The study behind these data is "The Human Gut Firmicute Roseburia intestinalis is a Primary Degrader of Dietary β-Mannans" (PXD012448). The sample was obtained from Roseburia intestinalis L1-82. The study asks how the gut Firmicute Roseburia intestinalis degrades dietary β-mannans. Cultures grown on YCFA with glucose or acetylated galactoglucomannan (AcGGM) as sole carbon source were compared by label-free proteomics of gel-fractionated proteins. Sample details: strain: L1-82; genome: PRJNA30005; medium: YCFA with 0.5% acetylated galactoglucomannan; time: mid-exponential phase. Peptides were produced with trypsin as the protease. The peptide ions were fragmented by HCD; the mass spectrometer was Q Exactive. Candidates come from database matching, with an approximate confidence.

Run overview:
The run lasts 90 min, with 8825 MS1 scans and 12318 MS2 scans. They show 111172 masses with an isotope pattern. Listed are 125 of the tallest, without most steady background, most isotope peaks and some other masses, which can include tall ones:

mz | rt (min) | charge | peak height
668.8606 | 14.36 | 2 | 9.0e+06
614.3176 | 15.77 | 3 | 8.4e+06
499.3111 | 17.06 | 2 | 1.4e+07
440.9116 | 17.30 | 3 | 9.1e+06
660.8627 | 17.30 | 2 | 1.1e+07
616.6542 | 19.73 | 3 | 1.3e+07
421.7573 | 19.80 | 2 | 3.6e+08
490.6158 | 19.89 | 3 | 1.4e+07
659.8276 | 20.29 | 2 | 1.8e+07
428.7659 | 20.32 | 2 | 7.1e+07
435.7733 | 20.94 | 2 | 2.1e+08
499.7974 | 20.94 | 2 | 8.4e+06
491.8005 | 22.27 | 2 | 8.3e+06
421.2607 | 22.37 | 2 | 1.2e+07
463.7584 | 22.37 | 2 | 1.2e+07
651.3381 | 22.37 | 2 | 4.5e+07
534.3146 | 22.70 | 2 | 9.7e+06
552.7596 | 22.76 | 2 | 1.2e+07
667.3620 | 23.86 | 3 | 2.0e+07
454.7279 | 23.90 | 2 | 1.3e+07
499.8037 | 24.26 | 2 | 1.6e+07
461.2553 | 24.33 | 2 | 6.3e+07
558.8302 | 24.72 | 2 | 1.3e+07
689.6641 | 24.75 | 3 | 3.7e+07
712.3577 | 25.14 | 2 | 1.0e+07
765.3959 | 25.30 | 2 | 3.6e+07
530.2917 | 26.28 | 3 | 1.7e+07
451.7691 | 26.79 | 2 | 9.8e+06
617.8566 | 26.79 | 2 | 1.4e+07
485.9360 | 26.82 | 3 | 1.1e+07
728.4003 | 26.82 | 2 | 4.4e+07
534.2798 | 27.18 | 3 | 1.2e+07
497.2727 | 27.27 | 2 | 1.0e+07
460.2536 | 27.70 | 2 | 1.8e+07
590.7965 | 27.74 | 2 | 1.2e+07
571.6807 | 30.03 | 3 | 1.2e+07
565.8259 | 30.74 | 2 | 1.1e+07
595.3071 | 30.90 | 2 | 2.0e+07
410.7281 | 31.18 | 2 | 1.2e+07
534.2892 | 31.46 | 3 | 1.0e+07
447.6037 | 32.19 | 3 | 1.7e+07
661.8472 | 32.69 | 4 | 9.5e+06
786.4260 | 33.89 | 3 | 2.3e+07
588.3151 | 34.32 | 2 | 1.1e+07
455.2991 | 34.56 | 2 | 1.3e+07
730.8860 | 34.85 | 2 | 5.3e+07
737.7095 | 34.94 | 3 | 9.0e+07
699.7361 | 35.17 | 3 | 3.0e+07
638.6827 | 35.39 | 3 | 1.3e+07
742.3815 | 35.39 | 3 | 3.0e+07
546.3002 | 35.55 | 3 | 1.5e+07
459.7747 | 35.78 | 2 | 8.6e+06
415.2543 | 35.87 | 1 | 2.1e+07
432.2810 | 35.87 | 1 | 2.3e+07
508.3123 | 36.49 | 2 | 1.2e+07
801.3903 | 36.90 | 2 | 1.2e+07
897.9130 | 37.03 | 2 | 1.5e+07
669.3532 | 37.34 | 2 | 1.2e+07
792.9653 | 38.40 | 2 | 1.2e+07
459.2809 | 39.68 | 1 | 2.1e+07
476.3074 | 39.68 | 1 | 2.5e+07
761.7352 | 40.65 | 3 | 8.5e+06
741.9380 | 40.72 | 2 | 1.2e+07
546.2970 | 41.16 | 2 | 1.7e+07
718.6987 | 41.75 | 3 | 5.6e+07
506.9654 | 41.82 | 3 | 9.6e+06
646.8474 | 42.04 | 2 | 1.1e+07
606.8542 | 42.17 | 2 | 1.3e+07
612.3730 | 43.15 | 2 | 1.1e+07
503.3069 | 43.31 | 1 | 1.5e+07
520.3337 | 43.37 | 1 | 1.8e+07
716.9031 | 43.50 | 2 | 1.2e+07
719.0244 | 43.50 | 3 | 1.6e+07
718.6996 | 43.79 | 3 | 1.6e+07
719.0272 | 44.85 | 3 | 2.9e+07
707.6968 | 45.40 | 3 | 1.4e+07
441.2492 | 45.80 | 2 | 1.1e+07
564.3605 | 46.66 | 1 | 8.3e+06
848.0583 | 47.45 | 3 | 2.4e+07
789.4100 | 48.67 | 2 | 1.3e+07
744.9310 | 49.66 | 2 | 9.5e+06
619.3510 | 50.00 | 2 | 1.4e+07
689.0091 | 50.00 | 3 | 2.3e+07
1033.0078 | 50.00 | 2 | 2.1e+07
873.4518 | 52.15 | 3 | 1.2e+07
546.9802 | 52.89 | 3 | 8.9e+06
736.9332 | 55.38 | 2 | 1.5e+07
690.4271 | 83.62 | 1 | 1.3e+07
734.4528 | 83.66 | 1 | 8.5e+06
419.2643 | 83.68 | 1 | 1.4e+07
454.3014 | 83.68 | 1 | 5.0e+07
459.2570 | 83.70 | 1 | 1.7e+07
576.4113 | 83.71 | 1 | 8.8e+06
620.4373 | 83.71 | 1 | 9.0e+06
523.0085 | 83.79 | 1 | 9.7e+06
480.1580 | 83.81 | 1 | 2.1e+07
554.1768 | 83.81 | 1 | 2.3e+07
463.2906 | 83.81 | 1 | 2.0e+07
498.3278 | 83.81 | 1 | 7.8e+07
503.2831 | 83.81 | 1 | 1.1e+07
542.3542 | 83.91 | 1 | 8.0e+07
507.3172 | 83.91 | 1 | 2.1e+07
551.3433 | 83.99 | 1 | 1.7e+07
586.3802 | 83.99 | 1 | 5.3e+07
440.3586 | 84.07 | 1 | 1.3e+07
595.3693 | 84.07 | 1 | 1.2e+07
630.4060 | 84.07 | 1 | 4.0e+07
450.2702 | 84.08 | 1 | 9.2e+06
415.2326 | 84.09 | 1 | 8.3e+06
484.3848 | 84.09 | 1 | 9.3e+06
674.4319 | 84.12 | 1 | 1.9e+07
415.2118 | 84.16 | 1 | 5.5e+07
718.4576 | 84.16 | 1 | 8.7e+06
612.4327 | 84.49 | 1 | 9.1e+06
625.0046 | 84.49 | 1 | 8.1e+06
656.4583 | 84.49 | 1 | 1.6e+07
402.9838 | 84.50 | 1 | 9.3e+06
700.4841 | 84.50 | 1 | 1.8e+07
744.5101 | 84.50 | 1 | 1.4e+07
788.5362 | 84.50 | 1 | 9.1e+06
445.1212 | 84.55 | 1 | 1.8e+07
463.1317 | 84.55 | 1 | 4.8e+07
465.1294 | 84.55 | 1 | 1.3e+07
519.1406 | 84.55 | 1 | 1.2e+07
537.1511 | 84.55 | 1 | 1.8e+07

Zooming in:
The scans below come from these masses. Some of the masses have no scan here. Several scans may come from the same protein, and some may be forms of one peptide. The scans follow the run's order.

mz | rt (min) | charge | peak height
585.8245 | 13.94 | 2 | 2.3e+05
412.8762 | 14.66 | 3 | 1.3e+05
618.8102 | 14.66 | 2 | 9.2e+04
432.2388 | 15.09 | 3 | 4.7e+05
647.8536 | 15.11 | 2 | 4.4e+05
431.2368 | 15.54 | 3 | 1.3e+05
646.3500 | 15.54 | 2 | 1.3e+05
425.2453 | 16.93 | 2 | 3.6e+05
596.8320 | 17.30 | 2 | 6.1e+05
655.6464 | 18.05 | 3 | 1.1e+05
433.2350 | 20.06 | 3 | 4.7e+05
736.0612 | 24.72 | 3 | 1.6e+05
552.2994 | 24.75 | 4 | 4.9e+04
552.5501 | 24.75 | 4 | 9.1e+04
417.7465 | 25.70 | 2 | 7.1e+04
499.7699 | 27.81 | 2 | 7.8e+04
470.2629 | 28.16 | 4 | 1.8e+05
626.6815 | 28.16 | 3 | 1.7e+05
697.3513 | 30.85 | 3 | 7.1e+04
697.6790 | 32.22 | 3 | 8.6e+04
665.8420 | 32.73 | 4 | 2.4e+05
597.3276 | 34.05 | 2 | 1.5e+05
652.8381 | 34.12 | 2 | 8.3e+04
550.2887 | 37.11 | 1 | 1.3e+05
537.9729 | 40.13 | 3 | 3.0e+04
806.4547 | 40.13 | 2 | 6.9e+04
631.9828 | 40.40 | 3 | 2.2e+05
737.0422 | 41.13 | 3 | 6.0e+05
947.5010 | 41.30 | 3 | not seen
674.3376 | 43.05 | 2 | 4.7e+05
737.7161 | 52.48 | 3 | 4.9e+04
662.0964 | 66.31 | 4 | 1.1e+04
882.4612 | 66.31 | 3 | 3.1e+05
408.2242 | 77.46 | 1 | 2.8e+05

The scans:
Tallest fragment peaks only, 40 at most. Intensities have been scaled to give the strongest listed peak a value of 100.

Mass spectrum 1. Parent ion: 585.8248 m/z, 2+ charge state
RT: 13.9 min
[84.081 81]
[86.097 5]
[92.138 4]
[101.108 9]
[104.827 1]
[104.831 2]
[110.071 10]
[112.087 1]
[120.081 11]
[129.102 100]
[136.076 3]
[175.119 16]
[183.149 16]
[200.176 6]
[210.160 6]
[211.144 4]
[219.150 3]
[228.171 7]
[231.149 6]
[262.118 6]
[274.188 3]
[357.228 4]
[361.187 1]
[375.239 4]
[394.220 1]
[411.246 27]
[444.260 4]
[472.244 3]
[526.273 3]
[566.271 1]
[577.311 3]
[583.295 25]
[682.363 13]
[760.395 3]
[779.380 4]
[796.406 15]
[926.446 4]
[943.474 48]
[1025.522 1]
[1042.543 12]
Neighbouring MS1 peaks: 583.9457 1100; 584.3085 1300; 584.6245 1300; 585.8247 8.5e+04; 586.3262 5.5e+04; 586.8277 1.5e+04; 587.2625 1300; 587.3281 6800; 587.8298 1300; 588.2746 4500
What each peak is:
immonium K-NH3 84.081
a1 101.108
immonium H 110.071
immonium R-NH3 112.087
immonium F 120.081
y1 175.119
a2 200.176
b2-H2O 210.160
b2-NH3 211.144
b2 228.171
internal FN 262.118
y2 274.188
b3-H2O 357.228
internal VFN 361.187
b3 375.239
y3-NH3 394.220
y3 411.246
y8²⁺ 472.244
y4 526.273
y5-NH3 566.271
precursor-NH3²⁺ 577.311
y5 583.295
y6 682.363
b7 760.395
y7-NH3 779.380
y7 796.406
y8-NH3 926.446
y8 943.474
y9-NH3 1025.522
y9 1042.543
Sequence: KVFNVGDHVR, probability 0.99
From: 30S ribosomal protein S1 (rps1, C7GDH9)

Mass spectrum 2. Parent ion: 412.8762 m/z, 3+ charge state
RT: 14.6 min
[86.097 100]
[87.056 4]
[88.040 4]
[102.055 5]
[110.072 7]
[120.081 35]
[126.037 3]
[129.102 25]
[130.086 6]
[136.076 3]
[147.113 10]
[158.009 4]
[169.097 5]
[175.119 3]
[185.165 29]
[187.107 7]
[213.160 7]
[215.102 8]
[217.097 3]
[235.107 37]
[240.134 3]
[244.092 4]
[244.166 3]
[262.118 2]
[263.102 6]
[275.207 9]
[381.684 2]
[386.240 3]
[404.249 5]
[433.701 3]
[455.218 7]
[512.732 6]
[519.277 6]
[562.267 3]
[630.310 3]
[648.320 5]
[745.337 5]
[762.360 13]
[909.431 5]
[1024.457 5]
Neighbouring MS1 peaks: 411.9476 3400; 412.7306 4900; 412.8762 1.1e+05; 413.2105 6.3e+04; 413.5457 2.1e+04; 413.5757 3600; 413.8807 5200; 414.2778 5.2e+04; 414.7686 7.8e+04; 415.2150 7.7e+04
What each peak is:
immonium L/I 86.097
immonium N 87.056
immonium D 88.040
immonium E 102.055
immonium F 120.081
y1-H2O 129.102
y1-NH3 130.086
y1 147.113
a2 185.165
internal VD-CO 187.107
b2 213.160
internal VD 215.102
internal DF-CO 235.107
internal NE 244.092
internal FN 262.118
internal DF 263.102
y2 275.207
y6²⁺ 381.684
y3-H2O 386.240
y3 404.249
y7²⁺ 455.218
y8²⁺ 512.732
y4 519.277
y9²⁺ 562.267
y5-H2O 630.310
y5 648.320
y6-NH3 745.337
y6 762.360
y7 909.431
y8 1024.457
Sequence: IVDFNEDEKK, probability 0.99
From: 30S ribosomal protein S1 (rps1, C7GDH9)

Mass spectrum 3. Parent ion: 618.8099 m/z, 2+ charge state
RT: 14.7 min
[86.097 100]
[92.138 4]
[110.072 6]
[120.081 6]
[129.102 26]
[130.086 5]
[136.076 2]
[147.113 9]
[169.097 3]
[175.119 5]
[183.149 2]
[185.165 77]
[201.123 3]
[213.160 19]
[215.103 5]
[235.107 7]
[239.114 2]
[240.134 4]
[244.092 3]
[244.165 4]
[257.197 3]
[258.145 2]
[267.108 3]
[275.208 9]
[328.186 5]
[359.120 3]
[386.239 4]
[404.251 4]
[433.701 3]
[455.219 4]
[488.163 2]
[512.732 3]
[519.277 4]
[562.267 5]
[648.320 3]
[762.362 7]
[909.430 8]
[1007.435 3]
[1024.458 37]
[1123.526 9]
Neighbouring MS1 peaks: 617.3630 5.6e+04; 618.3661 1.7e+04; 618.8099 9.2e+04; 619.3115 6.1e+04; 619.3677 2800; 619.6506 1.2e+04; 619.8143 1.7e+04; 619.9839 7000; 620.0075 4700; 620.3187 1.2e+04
The same neutral mass as scan 2, at another charge and at about the same time. Shared peaks include that scan's y4, y5, y6, y7, y7²⁺, y8, y8²⁺ and y9²⁺.
What each peak is:
immonium L/I 86.097
immonium F 120.081
y1-H2O 129.102
y1-NH3 130.086
y1 147.113
a2 185.165
b2 213.160
internal VD 215.103
internal EK-H2O 240.134
internal NE 244.092
y2-H2O 257.197
internal EK 258.145
y2 275.208
b3 328.186
internal NED 359.120
y3-H2O 386.239
y3 404.251
y7²⁺ 455.219
internal NEDE 488.163
y8²⁺ 512.732
y4 519.277
y9²⁺ 562.267
y5 648.320
y6 762.362
y7 909.430
y8-NH3 1007.435
y8 1024.458
y9 1123.526
Sequence: IVDFNEDEKK, probability 0.99
From: 30S ribosomal protein S1 (rps1, C7GDH9)

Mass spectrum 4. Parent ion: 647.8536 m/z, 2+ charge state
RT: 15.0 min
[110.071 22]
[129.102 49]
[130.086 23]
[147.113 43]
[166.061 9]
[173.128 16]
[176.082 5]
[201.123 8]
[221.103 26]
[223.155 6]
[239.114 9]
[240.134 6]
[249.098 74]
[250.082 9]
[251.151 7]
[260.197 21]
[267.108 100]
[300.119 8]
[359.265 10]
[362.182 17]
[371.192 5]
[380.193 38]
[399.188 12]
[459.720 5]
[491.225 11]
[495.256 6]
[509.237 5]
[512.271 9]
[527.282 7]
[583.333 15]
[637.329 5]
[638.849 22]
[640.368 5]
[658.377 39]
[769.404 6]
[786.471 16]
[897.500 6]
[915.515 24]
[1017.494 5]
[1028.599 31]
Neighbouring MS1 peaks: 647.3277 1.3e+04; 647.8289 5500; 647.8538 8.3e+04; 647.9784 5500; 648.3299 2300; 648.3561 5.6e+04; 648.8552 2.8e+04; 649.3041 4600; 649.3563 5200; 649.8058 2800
What each peak is:
immonium H 110.071
y1-H2O 129.102
y1-NH3 130.086
y1 147.113
internal HI-CO 223.155
a2 239.114
b2-H2O 249.098
internal HI 251.151
y2 260.197
b2 267.108
internal PSD 300.119
y3 359.265
b3-H2O 362.182
b3 380.193
internal PSDV 399.188
b8-H2O²⁺ 459.720
b4-H2O 491.225
b4 509.237
internal PSDVL 512.271
y10²⁺ 583.333
b5 637.329
precursor-H2O²⁺ 638.849
y6-H2O 640.368
y6 658.377
y7 786.471
y8-H2O 897.500
y8 915.515
b9-H2O 1017.494
y9 1028.599
Sequence: EHIEKPSDVLK, probability 0.99
From: 30S ribosomal protein S1 (rps1, C7GDH9)

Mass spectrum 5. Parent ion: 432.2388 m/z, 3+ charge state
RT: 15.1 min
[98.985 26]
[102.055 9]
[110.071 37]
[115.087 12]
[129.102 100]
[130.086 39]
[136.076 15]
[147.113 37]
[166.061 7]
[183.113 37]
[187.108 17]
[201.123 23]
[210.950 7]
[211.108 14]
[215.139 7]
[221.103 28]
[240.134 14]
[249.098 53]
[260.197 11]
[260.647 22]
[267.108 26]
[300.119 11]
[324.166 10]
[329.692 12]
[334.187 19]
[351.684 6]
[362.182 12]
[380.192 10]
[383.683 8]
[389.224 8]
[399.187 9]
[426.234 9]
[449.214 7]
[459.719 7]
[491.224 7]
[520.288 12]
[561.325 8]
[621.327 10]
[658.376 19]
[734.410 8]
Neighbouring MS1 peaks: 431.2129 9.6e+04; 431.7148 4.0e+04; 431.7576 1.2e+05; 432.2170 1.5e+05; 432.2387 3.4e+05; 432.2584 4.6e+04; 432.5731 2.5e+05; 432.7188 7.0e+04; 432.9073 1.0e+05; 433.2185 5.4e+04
The same neutral mass as scan 4, in a different charge state and at about the same time. Recurring here: scan 4's b2, b3, y1, y2 and y6.
What each peak is:
a1 102.055
immonium H 110.071
y1-H2O 129.102
y1-NH3 130.086
y1 147.113
b2-H2O 249.098
y2 260.197
b2 267.108
internal PSD 300.119
y6²⁺ 329.692
b3-H2O 362.182
b3 380.192
y10³⁺ 389.224
internal PSDV 399.187
precursor-H2O³⁺ 426.234
b8-H2O²⁺ 459.719
b4-H2O 491.224
y5 561.325
y6 658.376
Sequence: EHIEKPSDVLK, probability 0.99
From: 30S ribosomal protein S1 (rps1, C7GDH9)

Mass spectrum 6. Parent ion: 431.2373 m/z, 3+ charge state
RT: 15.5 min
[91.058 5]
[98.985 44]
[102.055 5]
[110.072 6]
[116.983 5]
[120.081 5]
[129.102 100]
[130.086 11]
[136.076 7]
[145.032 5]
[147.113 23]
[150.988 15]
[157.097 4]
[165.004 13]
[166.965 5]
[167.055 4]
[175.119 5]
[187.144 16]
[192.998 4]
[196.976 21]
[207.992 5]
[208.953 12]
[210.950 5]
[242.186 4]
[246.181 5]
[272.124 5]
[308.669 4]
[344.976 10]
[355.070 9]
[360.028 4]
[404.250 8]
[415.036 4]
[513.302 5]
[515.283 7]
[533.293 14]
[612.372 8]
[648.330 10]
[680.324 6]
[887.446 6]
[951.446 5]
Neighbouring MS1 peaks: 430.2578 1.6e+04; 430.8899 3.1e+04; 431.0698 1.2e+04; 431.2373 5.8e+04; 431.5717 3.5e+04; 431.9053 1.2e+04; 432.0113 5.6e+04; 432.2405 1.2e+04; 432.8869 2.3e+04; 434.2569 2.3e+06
What each peak is:
immonium E 102.055
y1-H2O 129.102
y1-NH3 130.086
y1 147.113
b2 242.186
y2 246.181
internal VGD 272.124
y4 404.250
b5 513.302
y5-H2O 515.283
y5 533.293
b6 612.372
y6 680.324
y9-CH4SO 887.446
y9 951.446
Sequence: IKVGDVM[Oxidation]EGTVK, probability 0.99
From: 30S ribosomal protein S1 (rps1, C7GDH9)

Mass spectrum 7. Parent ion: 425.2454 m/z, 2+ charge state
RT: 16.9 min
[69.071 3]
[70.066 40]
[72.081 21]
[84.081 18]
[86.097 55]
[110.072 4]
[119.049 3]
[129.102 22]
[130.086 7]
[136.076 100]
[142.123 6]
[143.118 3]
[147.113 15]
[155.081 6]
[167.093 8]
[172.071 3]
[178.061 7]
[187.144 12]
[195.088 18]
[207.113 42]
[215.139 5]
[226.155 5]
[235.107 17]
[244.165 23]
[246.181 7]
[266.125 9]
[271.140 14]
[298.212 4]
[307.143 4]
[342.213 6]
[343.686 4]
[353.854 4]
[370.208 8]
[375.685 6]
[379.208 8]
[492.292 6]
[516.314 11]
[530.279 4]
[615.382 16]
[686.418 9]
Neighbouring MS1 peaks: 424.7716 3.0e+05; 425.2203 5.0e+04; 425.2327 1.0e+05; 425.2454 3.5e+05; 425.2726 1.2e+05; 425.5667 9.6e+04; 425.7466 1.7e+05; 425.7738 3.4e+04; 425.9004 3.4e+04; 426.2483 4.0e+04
What each peak is:
immonium V 72.081
immonium K-NH3 84.081
y1-H2O 129.102
y1-NH3 130.086
immonium Y 136.076
y1 147.113
internal GN 172.071
a2 207.113
b2 235.107
y2 246.181
internal VGN 271.140
internal VGNV 370.208
y5 516.314
y6 615.382
y7 686.418
Sequence: YAVGNVVK, probability 0.99
From: 30S ribosomal protein S1 (rps1, C7GDH9)

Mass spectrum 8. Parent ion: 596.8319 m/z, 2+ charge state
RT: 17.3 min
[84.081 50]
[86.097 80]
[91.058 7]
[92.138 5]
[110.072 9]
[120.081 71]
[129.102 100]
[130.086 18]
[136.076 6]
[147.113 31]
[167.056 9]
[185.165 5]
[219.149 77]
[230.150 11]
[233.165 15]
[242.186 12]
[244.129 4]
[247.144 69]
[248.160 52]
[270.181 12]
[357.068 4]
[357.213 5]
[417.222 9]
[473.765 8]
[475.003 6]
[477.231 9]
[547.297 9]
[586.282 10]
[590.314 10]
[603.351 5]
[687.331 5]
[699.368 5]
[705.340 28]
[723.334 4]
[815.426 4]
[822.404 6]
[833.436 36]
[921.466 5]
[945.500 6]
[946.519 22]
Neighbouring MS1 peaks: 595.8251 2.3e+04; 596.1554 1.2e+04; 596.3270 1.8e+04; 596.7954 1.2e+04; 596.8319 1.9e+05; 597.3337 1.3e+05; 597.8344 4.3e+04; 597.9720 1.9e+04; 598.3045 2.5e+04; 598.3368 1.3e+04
What each peak is:
immonium K-NH3 84.081
immonium L/I 86.097
immonium F 120.081
y1-H2O 129.102
y1-NH3 130.086
y1 147.113
a2 219.149
y2-H2O 230.150
internal IK 242.186
internal KD 244.129
b2 247.144
y2 248.160
internal IKD 357.213
y7²⁺ 417.222
y8²⁺ 473.765
y4 477.231
y9²⁺ 547.297
y5 590.314
b5 603.351
y6-H2O 687.331
y6 705.340
y7-H2O 815.426
y7 833.436
b8 945.500
y8 946.519
Sequence: VFIKDINDTK, probability 0.99
From: 30S ribosomal protein S1 (rps1, C7GDH9)

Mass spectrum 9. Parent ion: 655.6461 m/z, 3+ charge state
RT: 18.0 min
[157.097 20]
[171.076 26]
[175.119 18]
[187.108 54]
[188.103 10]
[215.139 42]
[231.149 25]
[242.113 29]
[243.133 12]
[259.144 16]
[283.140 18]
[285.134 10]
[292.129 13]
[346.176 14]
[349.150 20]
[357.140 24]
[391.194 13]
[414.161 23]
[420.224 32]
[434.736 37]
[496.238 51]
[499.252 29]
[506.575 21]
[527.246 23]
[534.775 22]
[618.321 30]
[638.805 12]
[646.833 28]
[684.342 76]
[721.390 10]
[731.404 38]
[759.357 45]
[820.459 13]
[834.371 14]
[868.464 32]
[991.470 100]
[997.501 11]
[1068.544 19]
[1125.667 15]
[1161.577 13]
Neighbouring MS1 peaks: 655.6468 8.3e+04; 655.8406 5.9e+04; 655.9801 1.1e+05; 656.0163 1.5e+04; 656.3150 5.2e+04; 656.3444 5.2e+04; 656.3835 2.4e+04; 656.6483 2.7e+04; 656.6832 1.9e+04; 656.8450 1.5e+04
What each peak is: nothing assigned
Sequence: no reliable match

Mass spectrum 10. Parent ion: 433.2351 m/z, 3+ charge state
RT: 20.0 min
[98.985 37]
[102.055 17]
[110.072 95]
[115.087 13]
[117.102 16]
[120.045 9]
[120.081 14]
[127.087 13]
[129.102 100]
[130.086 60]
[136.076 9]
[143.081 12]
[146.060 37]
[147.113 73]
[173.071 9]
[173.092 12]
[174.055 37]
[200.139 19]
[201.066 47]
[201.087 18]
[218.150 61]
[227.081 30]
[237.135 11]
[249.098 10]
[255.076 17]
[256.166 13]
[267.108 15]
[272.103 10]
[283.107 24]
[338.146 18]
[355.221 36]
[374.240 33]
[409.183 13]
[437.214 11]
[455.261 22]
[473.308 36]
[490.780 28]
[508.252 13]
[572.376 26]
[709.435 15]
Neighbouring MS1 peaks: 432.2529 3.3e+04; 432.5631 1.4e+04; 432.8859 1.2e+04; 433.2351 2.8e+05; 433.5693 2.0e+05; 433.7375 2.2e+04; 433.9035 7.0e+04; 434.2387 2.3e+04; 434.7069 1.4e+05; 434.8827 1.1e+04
What each peak is: nothing assigned
Sequence: no confident match

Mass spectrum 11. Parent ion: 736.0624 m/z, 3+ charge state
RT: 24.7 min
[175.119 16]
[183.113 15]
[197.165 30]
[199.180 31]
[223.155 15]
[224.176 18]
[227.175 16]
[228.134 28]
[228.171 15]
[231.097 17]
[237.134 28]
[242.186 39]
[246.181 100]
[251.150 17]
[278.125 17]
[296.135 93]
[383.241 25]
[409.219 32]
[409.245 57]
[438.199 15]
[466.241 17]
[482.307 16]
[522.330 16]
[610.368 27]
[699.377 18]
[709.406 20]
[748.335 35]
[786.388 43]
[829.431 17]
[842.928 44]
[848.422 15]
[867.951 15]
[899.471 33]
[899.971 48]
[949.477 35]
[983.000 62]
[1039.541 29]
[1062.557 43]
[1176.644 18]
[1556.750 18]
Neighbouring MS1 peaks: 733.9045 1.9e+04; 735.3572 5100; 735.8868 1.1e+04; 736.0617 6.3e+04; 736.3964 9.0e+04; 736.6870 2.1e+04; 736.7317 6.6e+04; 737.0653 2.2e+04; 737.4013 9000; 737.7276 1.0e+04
What each peak is:
b2-H2O 224.176
y2-H2O 228.171
b2 242.186
y2 246.181
y3 409.245
y4 522.330
b14²⁺ 786.388
b15²⁺ 842.928
y15²⁺ 867.951
b16²⁺ 899.471
b16²⁺ M+1 899.971
y17²⁺ 983.000
y18²⁺ 1039.541
Sequence: KLTEEEIASNRDNALLYVK, probability 0.90
From: Acetyltransferase (RIL182_03531, C7G863)

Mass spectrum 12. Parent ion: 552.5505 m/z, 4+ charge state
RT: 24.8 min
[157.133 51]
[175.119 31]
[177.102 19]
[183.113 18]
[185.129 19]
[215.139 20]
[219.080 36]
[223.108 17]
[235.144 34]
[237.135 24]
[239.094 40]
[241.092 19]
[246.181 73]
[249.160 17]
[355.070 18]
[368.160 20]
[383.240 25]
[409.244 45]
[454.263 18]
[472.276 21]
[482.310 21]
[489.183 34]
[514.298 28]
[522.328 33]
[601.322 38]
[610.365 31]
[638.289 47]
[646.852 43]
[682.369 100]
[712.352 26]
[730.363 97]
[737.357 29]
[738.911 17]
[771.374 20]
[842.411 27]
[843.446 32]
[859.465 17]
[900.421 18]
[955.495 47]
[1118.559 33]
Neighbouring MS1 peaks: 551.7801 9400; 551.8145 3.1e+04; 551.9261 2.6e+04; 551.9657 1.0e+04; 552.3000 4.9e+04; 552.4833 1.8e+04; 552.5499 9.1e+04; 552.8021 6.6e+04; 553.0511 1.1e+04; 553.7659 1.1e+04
What each peak is:
internal IA-CO 157.133
internal IA 185.129
internal LT 215.139
y2 246.181
y3 409.244
b4-H2O 454.263
b4 472.276
internal TEEE 489.183
y4 522.328
b5 601.322
y11²⁺ 646.852
y12²⁺ 682.369
b6-H2O 712.352
b6 730.363
y13²⁺ 738.911
b7 843.446
Sequence: KLTEEEIASNRDNALLYVK isolated at M+1, probability 0.90
From: Acetyltransferase (RIL182_03531, C7G863)

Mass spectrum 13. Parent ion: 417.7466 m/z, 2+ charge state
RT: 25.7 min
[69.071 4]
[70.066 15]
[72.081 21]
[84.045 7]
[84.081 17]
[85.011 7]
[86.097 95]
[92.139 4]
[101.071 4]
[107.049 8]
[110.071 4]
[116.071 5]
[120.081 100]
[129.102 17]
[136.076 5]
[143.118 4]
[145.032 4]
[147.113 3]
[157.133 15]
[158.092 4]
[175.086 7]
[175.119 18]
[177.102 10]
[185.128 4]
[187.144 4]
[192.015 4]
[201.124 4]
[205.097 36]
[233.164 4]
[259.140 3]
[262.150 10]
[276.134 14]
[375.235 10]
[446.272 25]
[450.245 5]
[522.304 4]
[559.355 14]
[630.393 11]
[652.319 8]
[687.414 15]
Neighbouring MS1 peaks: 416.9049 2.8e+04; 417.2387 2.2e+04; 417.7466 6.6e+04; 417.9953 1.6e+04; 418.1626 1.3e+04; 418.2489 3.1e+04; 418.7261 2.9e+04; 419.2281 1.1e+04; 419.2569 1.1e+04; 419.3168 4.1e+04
What each peak is:
immonium L/I 86.097
immonium F 120.081
internal AL-CO 157.133
y1-NH3 158.092
y1 175.119
a2 177.102
internal AL 185.128
b2 205.097
y2-NH3 259.140
b3 276.134
y4 446.272
y5 559.355
y6 630.393
y7 687.414
Sequence: FGALGLTR, probability 0.99
From: Uncharacterized protein (ROSINTL182_08802, C7GFU5)

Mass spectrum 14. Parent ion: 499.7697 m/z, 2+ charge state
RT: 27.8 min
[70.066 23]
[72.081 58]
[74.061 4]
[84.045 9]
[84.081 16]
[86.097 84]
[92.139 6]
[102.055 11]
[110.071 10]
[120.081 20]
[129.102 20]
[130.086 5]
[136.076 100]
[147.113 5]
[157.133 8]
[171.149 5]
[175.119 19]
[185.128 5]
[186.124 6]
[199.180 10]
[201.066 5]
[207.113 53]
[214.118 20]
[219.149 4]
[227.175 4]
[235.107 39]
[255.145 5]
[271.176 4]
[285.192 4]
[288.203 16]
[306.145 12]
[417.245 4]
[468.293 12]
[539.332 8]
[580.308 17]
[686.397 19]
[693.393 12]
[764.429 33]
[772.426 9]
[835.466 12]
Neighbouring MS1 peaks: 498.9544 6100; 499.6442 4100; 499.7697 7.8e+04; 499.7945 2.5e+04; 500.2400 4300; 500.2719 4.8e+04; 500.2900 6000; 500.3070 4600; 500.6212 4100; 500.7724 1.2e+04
What each peak is:
immonium E-H2O 84.045
immonium L/I 86.097
immonium E 102.055
immonium Y 136.076
internal AL-CO 157.133
y1 175.119
internal AL 185.128
a2 207.113
b2 235.107
y2-NH3 271.176
y2 288.203
b3 306.145
y3 417.245
y4 580.308
y5 693.393
y6 764.429
y7 835.466
Sequence: YAALYELR, probability 0.99
From: Uncharacterized protein (ROSINTL182_08802, C7GFU5)

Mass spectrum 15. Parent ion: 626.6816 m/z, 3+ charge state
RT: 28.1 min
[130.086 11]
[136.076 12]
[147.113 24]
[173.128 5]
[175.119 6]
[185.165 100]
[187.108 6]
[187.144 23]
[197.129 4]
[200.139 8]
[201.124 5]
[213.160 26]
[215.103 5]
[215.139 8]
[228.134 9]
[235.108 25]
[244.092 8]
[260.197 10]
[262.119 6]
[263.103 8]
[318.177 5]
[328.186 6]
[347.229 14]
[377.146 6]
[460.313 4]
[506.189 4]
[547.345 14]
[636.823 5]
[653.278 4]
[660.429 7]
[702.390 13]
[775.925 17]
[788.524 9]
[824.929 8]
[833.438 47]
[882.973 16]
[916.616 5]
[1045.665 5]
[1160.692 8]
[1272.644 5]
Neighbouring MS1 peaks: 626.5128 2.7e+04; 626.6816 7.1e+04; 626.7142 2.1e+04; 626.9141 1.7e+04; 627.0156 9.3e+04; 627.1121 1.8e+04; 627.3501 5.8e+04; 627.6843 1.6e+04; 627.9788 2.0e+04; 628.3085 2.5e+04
Compared with scan 2, the neutral mass is about 641.42 Da heavier. The peaks in common include that scan's b2 and y1. Shifted by that mass, divided by the ion's charge: scan 2's y2 to 916.616 (y8 here), y3 to 1045.665 (y9 here), y4 to 1160.692 (y10 here), y6²⁺ to 702.390 (y12²⁺ here), y7²⁺ to 775.925 (y13²⁺ here).
What each peak is:
y1-NH3 130.086
y1 147.113
internal IS-CO 173.128
a2 185.165
internal VD-CO 187.108
internal IS 201.124
b2 213.160
internal VD 215.103
internal DF-CO 235.108
internal NE 244.092
y2 260.197
internal FN 262.119
internal DF 263.103
b3 328.186
y3 347.229
internal DFN 377.146
y4 460.313
internal DFNE 506.189
y5 547.345
y6 660.429
y12²⁺ 702.390
y13²⁺ 775.925
y7 788.524
y14-NH3²⁺ 824.929
y14²⁺ 833.438
y15²⁺ 882.973
y8 916.616
y9 1045.665
y10 1160.692
Sequence: IVDFNEDEKKISLSIK, probability 0.99
From: 30S ribosomal protein S1 (rps1, C7GDH9)

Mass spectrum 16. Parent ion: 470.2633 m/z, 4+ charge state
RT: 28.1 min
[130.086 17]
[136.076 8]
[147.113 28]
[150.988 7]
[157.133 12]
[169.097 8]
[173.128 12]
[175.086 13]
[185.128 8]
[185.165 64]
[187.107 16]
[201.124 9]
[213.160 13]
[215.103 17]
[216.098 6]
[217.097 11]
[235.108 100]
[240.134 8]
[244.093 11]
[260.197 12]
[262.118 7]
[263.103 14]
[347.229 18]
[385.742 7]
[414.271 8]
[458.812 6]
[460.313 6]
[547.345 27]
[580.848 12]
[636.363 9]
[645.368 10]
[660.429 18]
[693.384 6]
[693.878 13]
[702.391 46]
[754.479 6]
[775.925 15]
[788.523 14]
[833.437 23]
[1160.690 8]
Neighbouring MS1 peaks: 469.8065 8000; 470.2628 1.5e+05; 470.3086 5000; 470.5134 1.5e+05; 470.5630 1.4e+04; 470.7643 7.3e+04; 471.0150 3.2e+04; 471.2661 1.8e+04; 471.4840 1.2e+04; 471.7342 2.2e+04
Same neutral mass as scan 15, at another charge and at about the same time. Recurring here: scan 15's y4, y5, y6, y7, y10, y12²⁺, y13²⁺ and y14²⁺.
What each peak is:
y1-NH3 130.086
y1 147.113
internal IS-CO 173.128
a2 185.165
internal VD-CO 187.107
internal IS 201.124
b2 213.160
internal VD 215.103
internal NE-CO 216.098
internal DF-CO 235.108
internal NE 244.093
y2 260.197
internal FN 262.118
internal DF 263.103
y3 347.229
y8²⁺ 458.812
y4 460.313
y5 547.345
y10²⁺ 580.848
y11-H2O²⁺ 636.363
y11²⁺ 645.368
y6 660.429
y12-H2O²⁺ 693.384
y12-NH3²⁺ 693.878
y12²⁺ 702.391
y13²⁺ 775.925
y7 788.523
y14²⁺ 833.437
y10 1160.690
Sequence: IVDFNEDEKKISLSIK, probability 0.99
From: 30S ribosomal protein S1 (rps1, C7GDH9)

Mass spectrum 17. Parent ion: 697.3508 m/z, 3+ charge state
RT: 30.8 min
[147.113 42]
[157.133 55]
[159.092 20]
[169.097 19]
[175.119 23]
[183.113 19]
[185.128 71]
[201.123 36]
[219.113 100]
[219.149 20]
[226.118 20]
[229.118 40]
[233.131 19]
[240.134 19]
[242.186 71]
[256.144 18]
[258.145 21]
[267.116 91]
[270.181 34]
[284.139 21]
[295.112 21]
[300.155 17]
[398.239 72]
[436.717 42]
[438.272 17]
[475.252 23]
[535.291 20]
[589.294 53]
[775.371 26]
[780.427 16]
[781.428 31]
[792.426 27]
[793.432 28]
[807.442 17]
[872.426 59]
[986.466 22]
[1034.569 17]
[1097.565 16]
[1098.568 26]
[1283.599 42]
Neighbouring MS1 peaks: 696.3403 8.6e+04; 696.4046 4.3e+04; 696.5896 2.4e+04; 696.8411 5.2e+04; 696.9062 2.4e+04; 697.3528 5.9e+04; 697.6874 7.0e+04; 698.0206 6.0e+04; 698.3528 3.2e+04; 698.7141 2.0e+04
What each peak is:
y1 147.113
a2 157.133
immonium W 159.092
b2 185.128
y2-H2O 258.145
y8²⁺ 436.717
y5 475.252
y6 589.294
y7 775.371
b7 807.442
y8 872.426
y9 986.466
y12 1283.599
Sequence: IALSM[Oxidation]KFPAENPWNGAAEK, probability 0.90
From: 30S ribosomal protein S1 (rps1, C7GDH9)

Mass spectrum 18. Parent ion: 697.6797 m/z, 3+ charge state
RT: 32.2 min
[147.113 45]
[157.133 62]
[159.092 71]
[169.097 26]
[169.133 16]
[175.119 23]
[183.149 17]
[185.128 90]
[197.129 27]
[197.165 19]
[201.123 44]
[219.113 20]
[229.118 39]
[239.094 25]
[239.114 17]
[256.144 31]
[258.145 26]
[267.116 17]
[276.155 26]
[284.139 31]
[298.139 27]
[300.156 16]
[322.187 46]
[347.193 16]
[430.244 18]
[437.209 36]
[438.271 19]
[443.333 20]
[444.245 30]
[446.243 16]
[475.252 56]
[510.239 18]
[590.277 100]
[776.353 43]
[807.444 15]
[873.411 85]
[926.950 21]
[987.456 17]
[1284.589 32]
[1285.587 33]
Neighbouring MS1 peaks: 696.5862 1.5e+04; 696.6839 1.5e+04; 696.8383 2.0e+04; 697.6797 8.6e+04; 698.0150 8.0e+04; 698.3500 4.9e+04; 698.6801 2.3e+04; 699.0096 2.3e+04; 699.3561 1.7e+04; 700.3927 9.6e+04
Compared with scan 17, the neutral mass is about 0.99 Da heavier. Shared peaks include scan 17's b2, b7, y1 and y5. Shifted by that mass, divided by the ion's charge: scan 17's y6 to 590.277, y7 to 776.353, y8 to 873.411, y8²⁺ to 437.209, y9 to 987.456.
What each peak is:
y1 147.113
a2 157.133
immonium W 159.092
internal PA 169.097
b2 185.128
internal LS 201.123
internal PW-CO 256.144
y2-H2O 258.145
y2 276.155
internal PW 284.139
internal PAE 298.139
y3 347.193
y8²⁺ 437.209
y5 475.252
internal SM[Oxidation]KF 510.239
y6 590.277
y7 776.353
b7 807.444
y8 873.411
y9 987.456
y12 1284.589
y12 M+1 1285.587
Sequence: IALSM[Oxidation]KFPAENPWN[Deamidated]GAAEK, probability 0.99
From: 30S ribosomal protein S1 (rps1, C7GDH9)

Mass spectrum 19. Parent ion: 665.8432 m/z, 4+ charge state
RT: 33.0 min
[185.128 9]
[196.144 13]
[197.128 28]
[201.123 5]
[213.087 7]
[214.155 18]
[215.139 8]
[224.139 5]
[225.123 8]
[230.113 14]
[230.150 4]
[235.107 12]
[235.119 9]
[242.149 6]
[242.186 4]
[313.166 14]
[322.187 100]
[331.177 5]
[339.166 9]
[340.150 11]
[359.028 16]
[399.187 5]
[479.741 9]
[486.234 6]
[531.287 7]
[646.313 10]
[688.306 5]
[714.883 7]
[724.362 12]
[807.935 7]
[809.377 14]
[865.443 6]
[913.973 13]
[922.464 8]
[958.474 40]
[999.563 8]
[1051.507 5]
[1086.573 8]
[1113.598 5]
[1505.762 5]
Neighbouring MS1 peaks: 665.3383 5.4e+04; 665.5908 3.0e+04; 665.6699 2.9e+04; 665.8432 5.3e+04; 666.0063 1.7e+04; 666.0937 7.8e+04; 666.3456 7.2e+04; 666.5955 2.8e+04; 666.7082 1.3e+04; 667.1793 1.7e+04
What each peak is: nothing assigned
Sequence: unassigned

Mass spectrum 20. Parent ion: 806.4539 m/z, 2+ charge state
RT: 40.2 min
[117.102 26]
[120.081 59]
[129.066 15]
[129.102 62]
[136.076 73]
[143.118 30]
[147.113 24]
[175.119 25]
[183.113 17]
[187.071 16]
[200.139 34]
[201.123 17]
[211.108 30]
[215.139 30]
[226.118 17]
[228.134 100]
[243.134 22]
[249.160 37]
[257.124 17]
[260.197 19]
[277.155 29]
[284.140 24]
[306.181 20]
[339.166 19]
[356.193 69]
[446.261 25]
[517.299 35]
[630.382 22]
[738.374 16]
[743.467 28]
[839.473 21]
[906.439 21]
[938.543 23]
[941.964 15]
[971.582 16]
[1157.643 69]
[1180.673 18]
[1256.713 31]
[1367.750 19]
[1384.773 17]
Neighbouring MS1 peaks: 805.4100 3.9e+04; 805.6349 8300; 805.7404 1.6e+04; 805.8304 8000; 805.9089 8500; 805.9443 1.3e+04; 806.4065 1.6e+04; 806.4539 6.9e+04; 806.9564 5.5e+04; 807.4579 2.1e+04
What each peak is:
internal AG 129.066
y1-H2O 129.102
y1 147.113
internal GE 187.071
a2 200.139
b2-NH3 211.108
internal EL-CO 215.139
b2 228.134
internal EL 243.134
internal QQ 257.124
y2 260.197
b3-NH3 339.166
b3 356.193
y4 446.261
y5 517.299
y6 630.382
y7 743.467
y9 971.582
y11 1157.643
y12 1256.713
y13-NH3 1367.750
y13 1384.773
Sequence: VQQVGEDILIAGELK, probability 0.99
From: Riboflavin biosynthesis protein RibD (ribD_1, A0AAQ2Z5S9)

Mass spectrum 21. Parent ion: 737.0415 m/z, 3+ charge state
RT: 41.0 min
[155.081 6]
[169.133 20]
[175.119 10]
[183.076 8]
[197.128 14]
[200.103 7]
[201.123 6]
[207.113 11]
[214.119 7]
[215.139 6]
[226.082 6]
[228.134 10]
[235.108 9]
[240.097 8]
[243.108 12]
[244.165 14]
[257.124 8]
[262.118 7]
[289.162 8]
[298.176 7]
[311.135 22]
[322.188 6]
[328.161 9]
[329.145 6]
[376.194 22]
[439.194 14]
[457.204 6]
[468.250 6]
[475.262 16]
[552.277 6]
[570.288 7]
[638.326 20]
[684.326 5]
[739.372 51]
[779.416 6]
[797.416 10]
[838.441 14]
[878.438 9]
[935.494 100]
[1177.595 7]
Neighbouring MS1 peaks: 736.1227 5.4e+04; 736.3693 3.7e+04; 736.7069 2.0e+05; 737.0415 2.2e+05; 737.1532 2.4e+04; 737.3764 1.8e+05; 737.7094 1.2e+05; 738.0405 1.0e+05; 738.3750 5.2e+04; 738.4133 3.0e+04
What each peak is:
internal PV-CO 169.133
y1 175.119
b2-H2O 183.076
internal PV 197.128
internal AQ 200.103
internal IS 201.123
internal SF-CO 207.113
internal LN 228.134
internal SF 235.108
internal NQ 243.108
internal QQ 257.124
internal FN 262.118
y3 289.162
internal PVT 298.176
b3-H2O 311.135
internal AQQ 328.161
b3 329.145
y4 376.194
b4-H2O 439.194
b4 457.204
y9²⁺ 468.250
y5 475.262
b5-H2O 552.277
b5 570.288
y6 638.326
b6 684.326
y7 739.372
b7 797.416
y8 838.441
y9 935.494
y11 1177.595
Sequence: EAQQLNISFNQPVTYVSGGR isolated at M+1, probability 0.98
From: Uncharacterized protein (RIL182_01681, C7G7U2)

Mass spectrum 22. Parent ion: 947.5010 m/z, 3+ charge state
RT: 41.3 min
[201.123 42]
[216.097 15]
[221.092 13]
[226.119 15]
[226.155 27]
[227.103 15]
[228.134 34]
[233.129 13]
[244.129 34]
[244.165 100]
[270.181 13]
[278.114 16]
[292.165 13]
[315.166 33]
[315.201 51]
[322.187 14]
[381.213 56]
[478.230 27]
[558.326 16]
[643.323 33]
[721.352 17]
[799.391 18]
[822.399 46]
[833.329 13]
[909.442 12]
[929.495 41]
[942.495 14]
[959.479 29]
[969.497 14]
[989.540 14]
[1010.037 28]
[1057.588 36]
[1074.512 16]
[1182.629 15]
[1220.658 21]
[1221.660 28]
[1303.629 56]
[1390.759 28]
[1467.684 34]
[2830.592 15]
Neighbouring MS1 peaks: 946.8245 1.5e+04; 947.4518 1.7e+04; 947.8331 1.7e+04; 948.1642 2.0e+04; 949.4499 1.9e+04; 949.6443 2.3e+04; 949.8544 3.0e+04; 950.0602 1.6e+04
What each peak is: nothing assigned
Sequence: unassigned

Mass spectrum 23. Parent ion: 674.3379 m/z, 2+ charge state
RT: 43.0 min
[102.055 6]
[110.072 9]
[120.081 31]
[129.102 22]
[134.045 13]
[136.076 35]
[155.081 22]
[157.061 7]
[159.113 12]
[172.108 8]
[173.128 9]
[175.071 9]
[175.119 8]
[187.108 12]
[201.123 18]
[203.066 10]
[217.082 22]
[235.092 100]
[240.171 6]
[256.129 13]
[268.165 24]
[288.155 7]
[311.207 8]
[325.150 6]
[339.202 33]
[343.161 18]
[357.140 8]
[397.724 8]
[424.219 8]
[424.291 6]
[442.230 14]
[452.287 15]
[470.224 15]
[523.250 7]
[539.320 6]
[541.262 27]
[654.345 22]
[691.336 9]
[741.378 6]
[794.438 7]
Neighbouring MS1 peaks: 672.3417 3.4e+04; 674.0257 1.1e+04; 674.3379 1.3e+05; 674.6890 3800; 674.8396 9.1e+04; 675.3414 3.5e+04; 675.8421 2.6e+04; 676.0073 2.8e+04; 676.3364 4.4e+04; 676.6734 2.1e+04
What each peak is:
y1 134.045
a2 175.071
b2 203.066
y2-H2O 217.082
y2 235.092
internal PGL 268.165
internal ISS 288.155
internal PGLA 339.202
b4 357.140
a5 442.230
internal PGLAI 452.287
b5 470.224
b6-H2O 523.250
internal PGLAIS 539.320
b6 541.262
b7 654.345
b8 741.378
Sequence: SDPGLAISSVSVTD, probability 0.99
From: Uncharacterized protein (RIL182_01681, C7G7U2)

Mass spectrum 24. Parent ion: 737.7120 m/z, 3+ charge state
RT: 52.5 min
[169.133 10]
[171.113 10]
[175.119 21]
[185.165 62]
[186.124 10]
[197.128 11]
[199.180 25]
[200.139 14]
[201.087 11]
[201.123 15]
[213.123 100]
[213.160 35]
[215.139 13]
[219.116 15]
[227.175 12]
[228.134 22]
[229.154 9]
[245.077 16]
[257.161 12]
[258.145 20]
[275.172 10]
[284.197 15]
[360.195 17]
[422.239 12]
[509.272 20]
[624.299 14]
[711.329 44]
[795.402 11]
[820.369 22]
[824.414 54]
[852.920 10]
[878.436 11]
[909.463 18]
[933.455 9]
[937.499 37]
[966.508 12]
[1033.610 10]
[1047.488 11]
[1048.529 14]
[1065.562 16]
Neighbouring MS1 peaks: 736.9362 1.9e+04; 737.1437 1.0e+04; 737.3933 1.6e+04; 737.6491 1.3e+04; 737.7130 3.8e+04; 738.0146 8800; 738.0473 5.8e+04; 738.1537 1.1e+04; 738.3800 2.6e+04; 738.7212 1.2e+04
What each peak is:
a2 185.165
internal IL-CO 199.180
internal IN-CO 200.139
internal AE 201.087
internal LS 201.123
b2 213.160
internal IL 227.175
internal IN 228.134
internal DE 245.077
y2-H2O 257.161
y2-NH3 258.145
y2 275.172
b3 284.197
y3 422.239
y4 509.272
y5 624.299
y6 711.329
b7 820.369
y7 824.414
b8 933.455
y8 937.499
y9-NH3 1048.529
y9 1065.562
Sequence: VIAEYDEINVQILSDSFQK, probability 0.99
From: DAK2 domain fusion protein YloV (RIL182_01854, C7G7M6)

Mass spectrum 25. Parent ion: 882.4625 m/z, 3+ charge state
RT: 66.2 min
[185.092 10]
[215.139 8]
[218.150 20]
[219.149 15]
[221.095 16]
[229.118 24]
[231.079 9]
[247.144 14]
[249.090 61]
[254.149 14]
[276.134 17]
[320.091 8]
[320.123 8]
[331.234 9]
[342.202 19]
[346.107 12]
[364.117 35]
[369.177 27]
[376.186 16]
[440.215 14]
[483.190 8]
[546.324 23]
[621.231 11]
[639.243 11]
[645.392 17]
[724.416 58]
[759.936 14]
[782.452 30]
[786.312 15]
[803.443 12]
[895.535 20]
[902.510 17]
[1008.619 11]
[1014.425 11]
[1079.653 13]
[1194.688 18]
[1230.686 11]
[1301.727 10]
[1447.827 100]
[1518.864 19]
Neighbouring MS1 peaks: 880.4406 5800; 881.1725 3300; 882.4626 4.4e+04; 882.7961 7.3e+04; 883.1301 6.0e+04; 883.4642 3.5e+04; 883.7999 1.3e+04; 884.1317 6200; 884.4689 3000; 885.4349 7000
What each peak is:
b2-CH4SO 185.092
y2 218.150
internal FV-CO 219.149
a2 221.095
internal VE 229.118
b2-H2O 231.079
internal FV 247.144
b2 249.090
internal PGV 254.149
internal FGA 276.134
internal DFG 320.123
y3 331.234
internal VEL 342.202
b3-H2O 346.107
b3 364.117
internal PGVD 369.177
internal FVE 376.186
internal PGVDA 440.215
y5 546.324
b6-H2O 621.231
b6 639.243
y6 645.392
y14²⁺ 724.416
y15²⁺ 759.936
y7 782.452
b7 786.312
y8 895.535
y9 1008.619
b9 1014.425
y10 1079.653
y11 1194.688
y14 1447.827
y15 1518.864
Sequence: M[Oxidation]TDFGAFVELAPGVDALLHVSQIAK, probability 0.99
From: 30S ribosomal protein S1 (rps1, C7GDH9)

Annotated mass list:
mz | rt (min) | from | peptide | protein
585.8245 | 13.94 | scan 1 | KVFNVGDHVR | rps1
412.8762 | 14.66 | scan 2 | IVDFNEDEKK | rps1
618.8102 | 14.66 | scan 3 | IVDFNEDEKK | rps1
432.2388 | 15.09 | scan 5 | EHIEKPSDVLK | rps1
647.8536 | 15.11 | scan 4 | EHIEKPSDVLK | rps1
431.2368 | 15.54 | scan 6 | IKVGDVM[Oxidation]EGTVK | rps1
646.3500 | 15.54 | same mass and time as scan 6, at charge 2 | IKVGDVM[Oxidation]EGTVK | rps1
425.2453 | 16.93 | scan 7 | YAVGNVVK | rps1
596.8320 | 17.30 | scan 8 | VFIKDINDTK | rps1
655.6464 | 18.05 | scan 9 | unknown | -
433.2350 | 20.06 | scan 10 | unknown | -
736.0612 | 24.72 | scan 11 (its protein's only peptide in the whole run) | KLTEEEIASNRDNALLYVK | Acetyltransferase (C7G863) (rests on one peptide)
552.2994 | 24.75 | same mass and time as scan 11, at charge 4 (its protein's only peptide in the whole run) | KLTEEEIASNRDNALLYVK | Acetyltransferase (C7G863) (rests on one peptide)
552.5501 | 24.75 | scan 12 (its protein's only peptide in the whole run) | KLTEEEIASNRDNALLYVK isolated at M+1 | Acetyltransferase (C7G863) (rests on one peptide)
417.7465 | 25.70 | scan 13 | FGALGLTR | Uncharacterized protein (C7GFU5)
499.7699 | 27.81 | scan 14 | YAALYELR | Uncharacterized protein (C7GFU5)
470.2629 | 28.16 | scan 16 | IVDFNEDEKKISLSIK | rps1
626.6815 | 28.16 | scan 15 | IVDFNEDEKKISLSIK | rps1
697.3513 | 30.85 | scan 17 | IALSM[Oxidation]KFPAENPWNGAAEK | rps1
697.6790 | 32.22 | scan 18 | IALSM[Oxidation]KFPAENPWN[Deamidated]GAAEK | rps1
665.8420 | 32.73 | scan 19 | unknown | -
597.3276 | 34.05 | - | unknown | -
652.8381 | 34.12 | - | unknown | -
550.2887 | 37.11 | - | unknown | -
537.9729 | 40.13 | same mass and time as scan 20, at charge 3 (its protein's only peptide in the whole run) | VQQVGEDILIAGELK | Riboflavin biosynthesis protein RibD (A0AAQ2Z5S9) (rests on one peptide)
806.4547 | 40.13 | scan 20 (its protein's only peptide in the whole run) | VQQVGEDILIAGELK | Riboflavin biosynthesis protein RibD (A0AAQ2Z5S9) (rests on one peptide)
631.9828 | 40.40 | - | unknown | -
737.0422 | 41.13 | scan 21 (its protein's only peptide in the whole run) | EAQQLNISFNQPVTYVSGGR isolated at M+1 | Uncharacterized protein (C7G7U2) (rests on one peptide)
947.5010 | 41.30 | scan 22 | unknown | -
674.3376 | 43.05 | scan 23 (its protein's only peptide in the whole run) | SDPGLAISSVSVTD | Uncharacterized protein (C7G7U2) (rests on one peptide)
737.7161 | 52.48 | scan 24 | VIAEYDEINVQILSDSFQK | DAK2 domain fusion protein YloV (C7G7M6)
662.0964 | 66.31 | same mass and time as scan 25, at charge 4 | M[Oxidation]TDFGAFVELAPGVDALLHVSQIAK | rps1
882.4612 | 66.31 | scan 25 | M[Oxidation]TDFGAFVELAPGVDALLHVSQIAK | rps1
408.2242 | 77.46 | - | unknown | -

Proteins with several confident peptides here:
- Scans 1, 2, 3, 4, 5, 6, 7, 8, 15, 16, 17, 18 and 25: 9 peptides of 30S ribosomal protein S1 (rps1, C7GDH9). These scans cover residues 191-202, 235-281, 287-322 and 331-346 of its 374 residues.
- Scans 13 and 14: 2 peptides of Uncharacterized protein (ROSINTL182_08802, C7GFU5). These scans cover residues 250-257 and 274-281 of its 345 residues.
- Scans 21 and 23: 2 peptides of Uncharacterized protein (RIL182_01681, C7G7U2). These scans cover residues 62-81 and 115-128 of its 128 residues.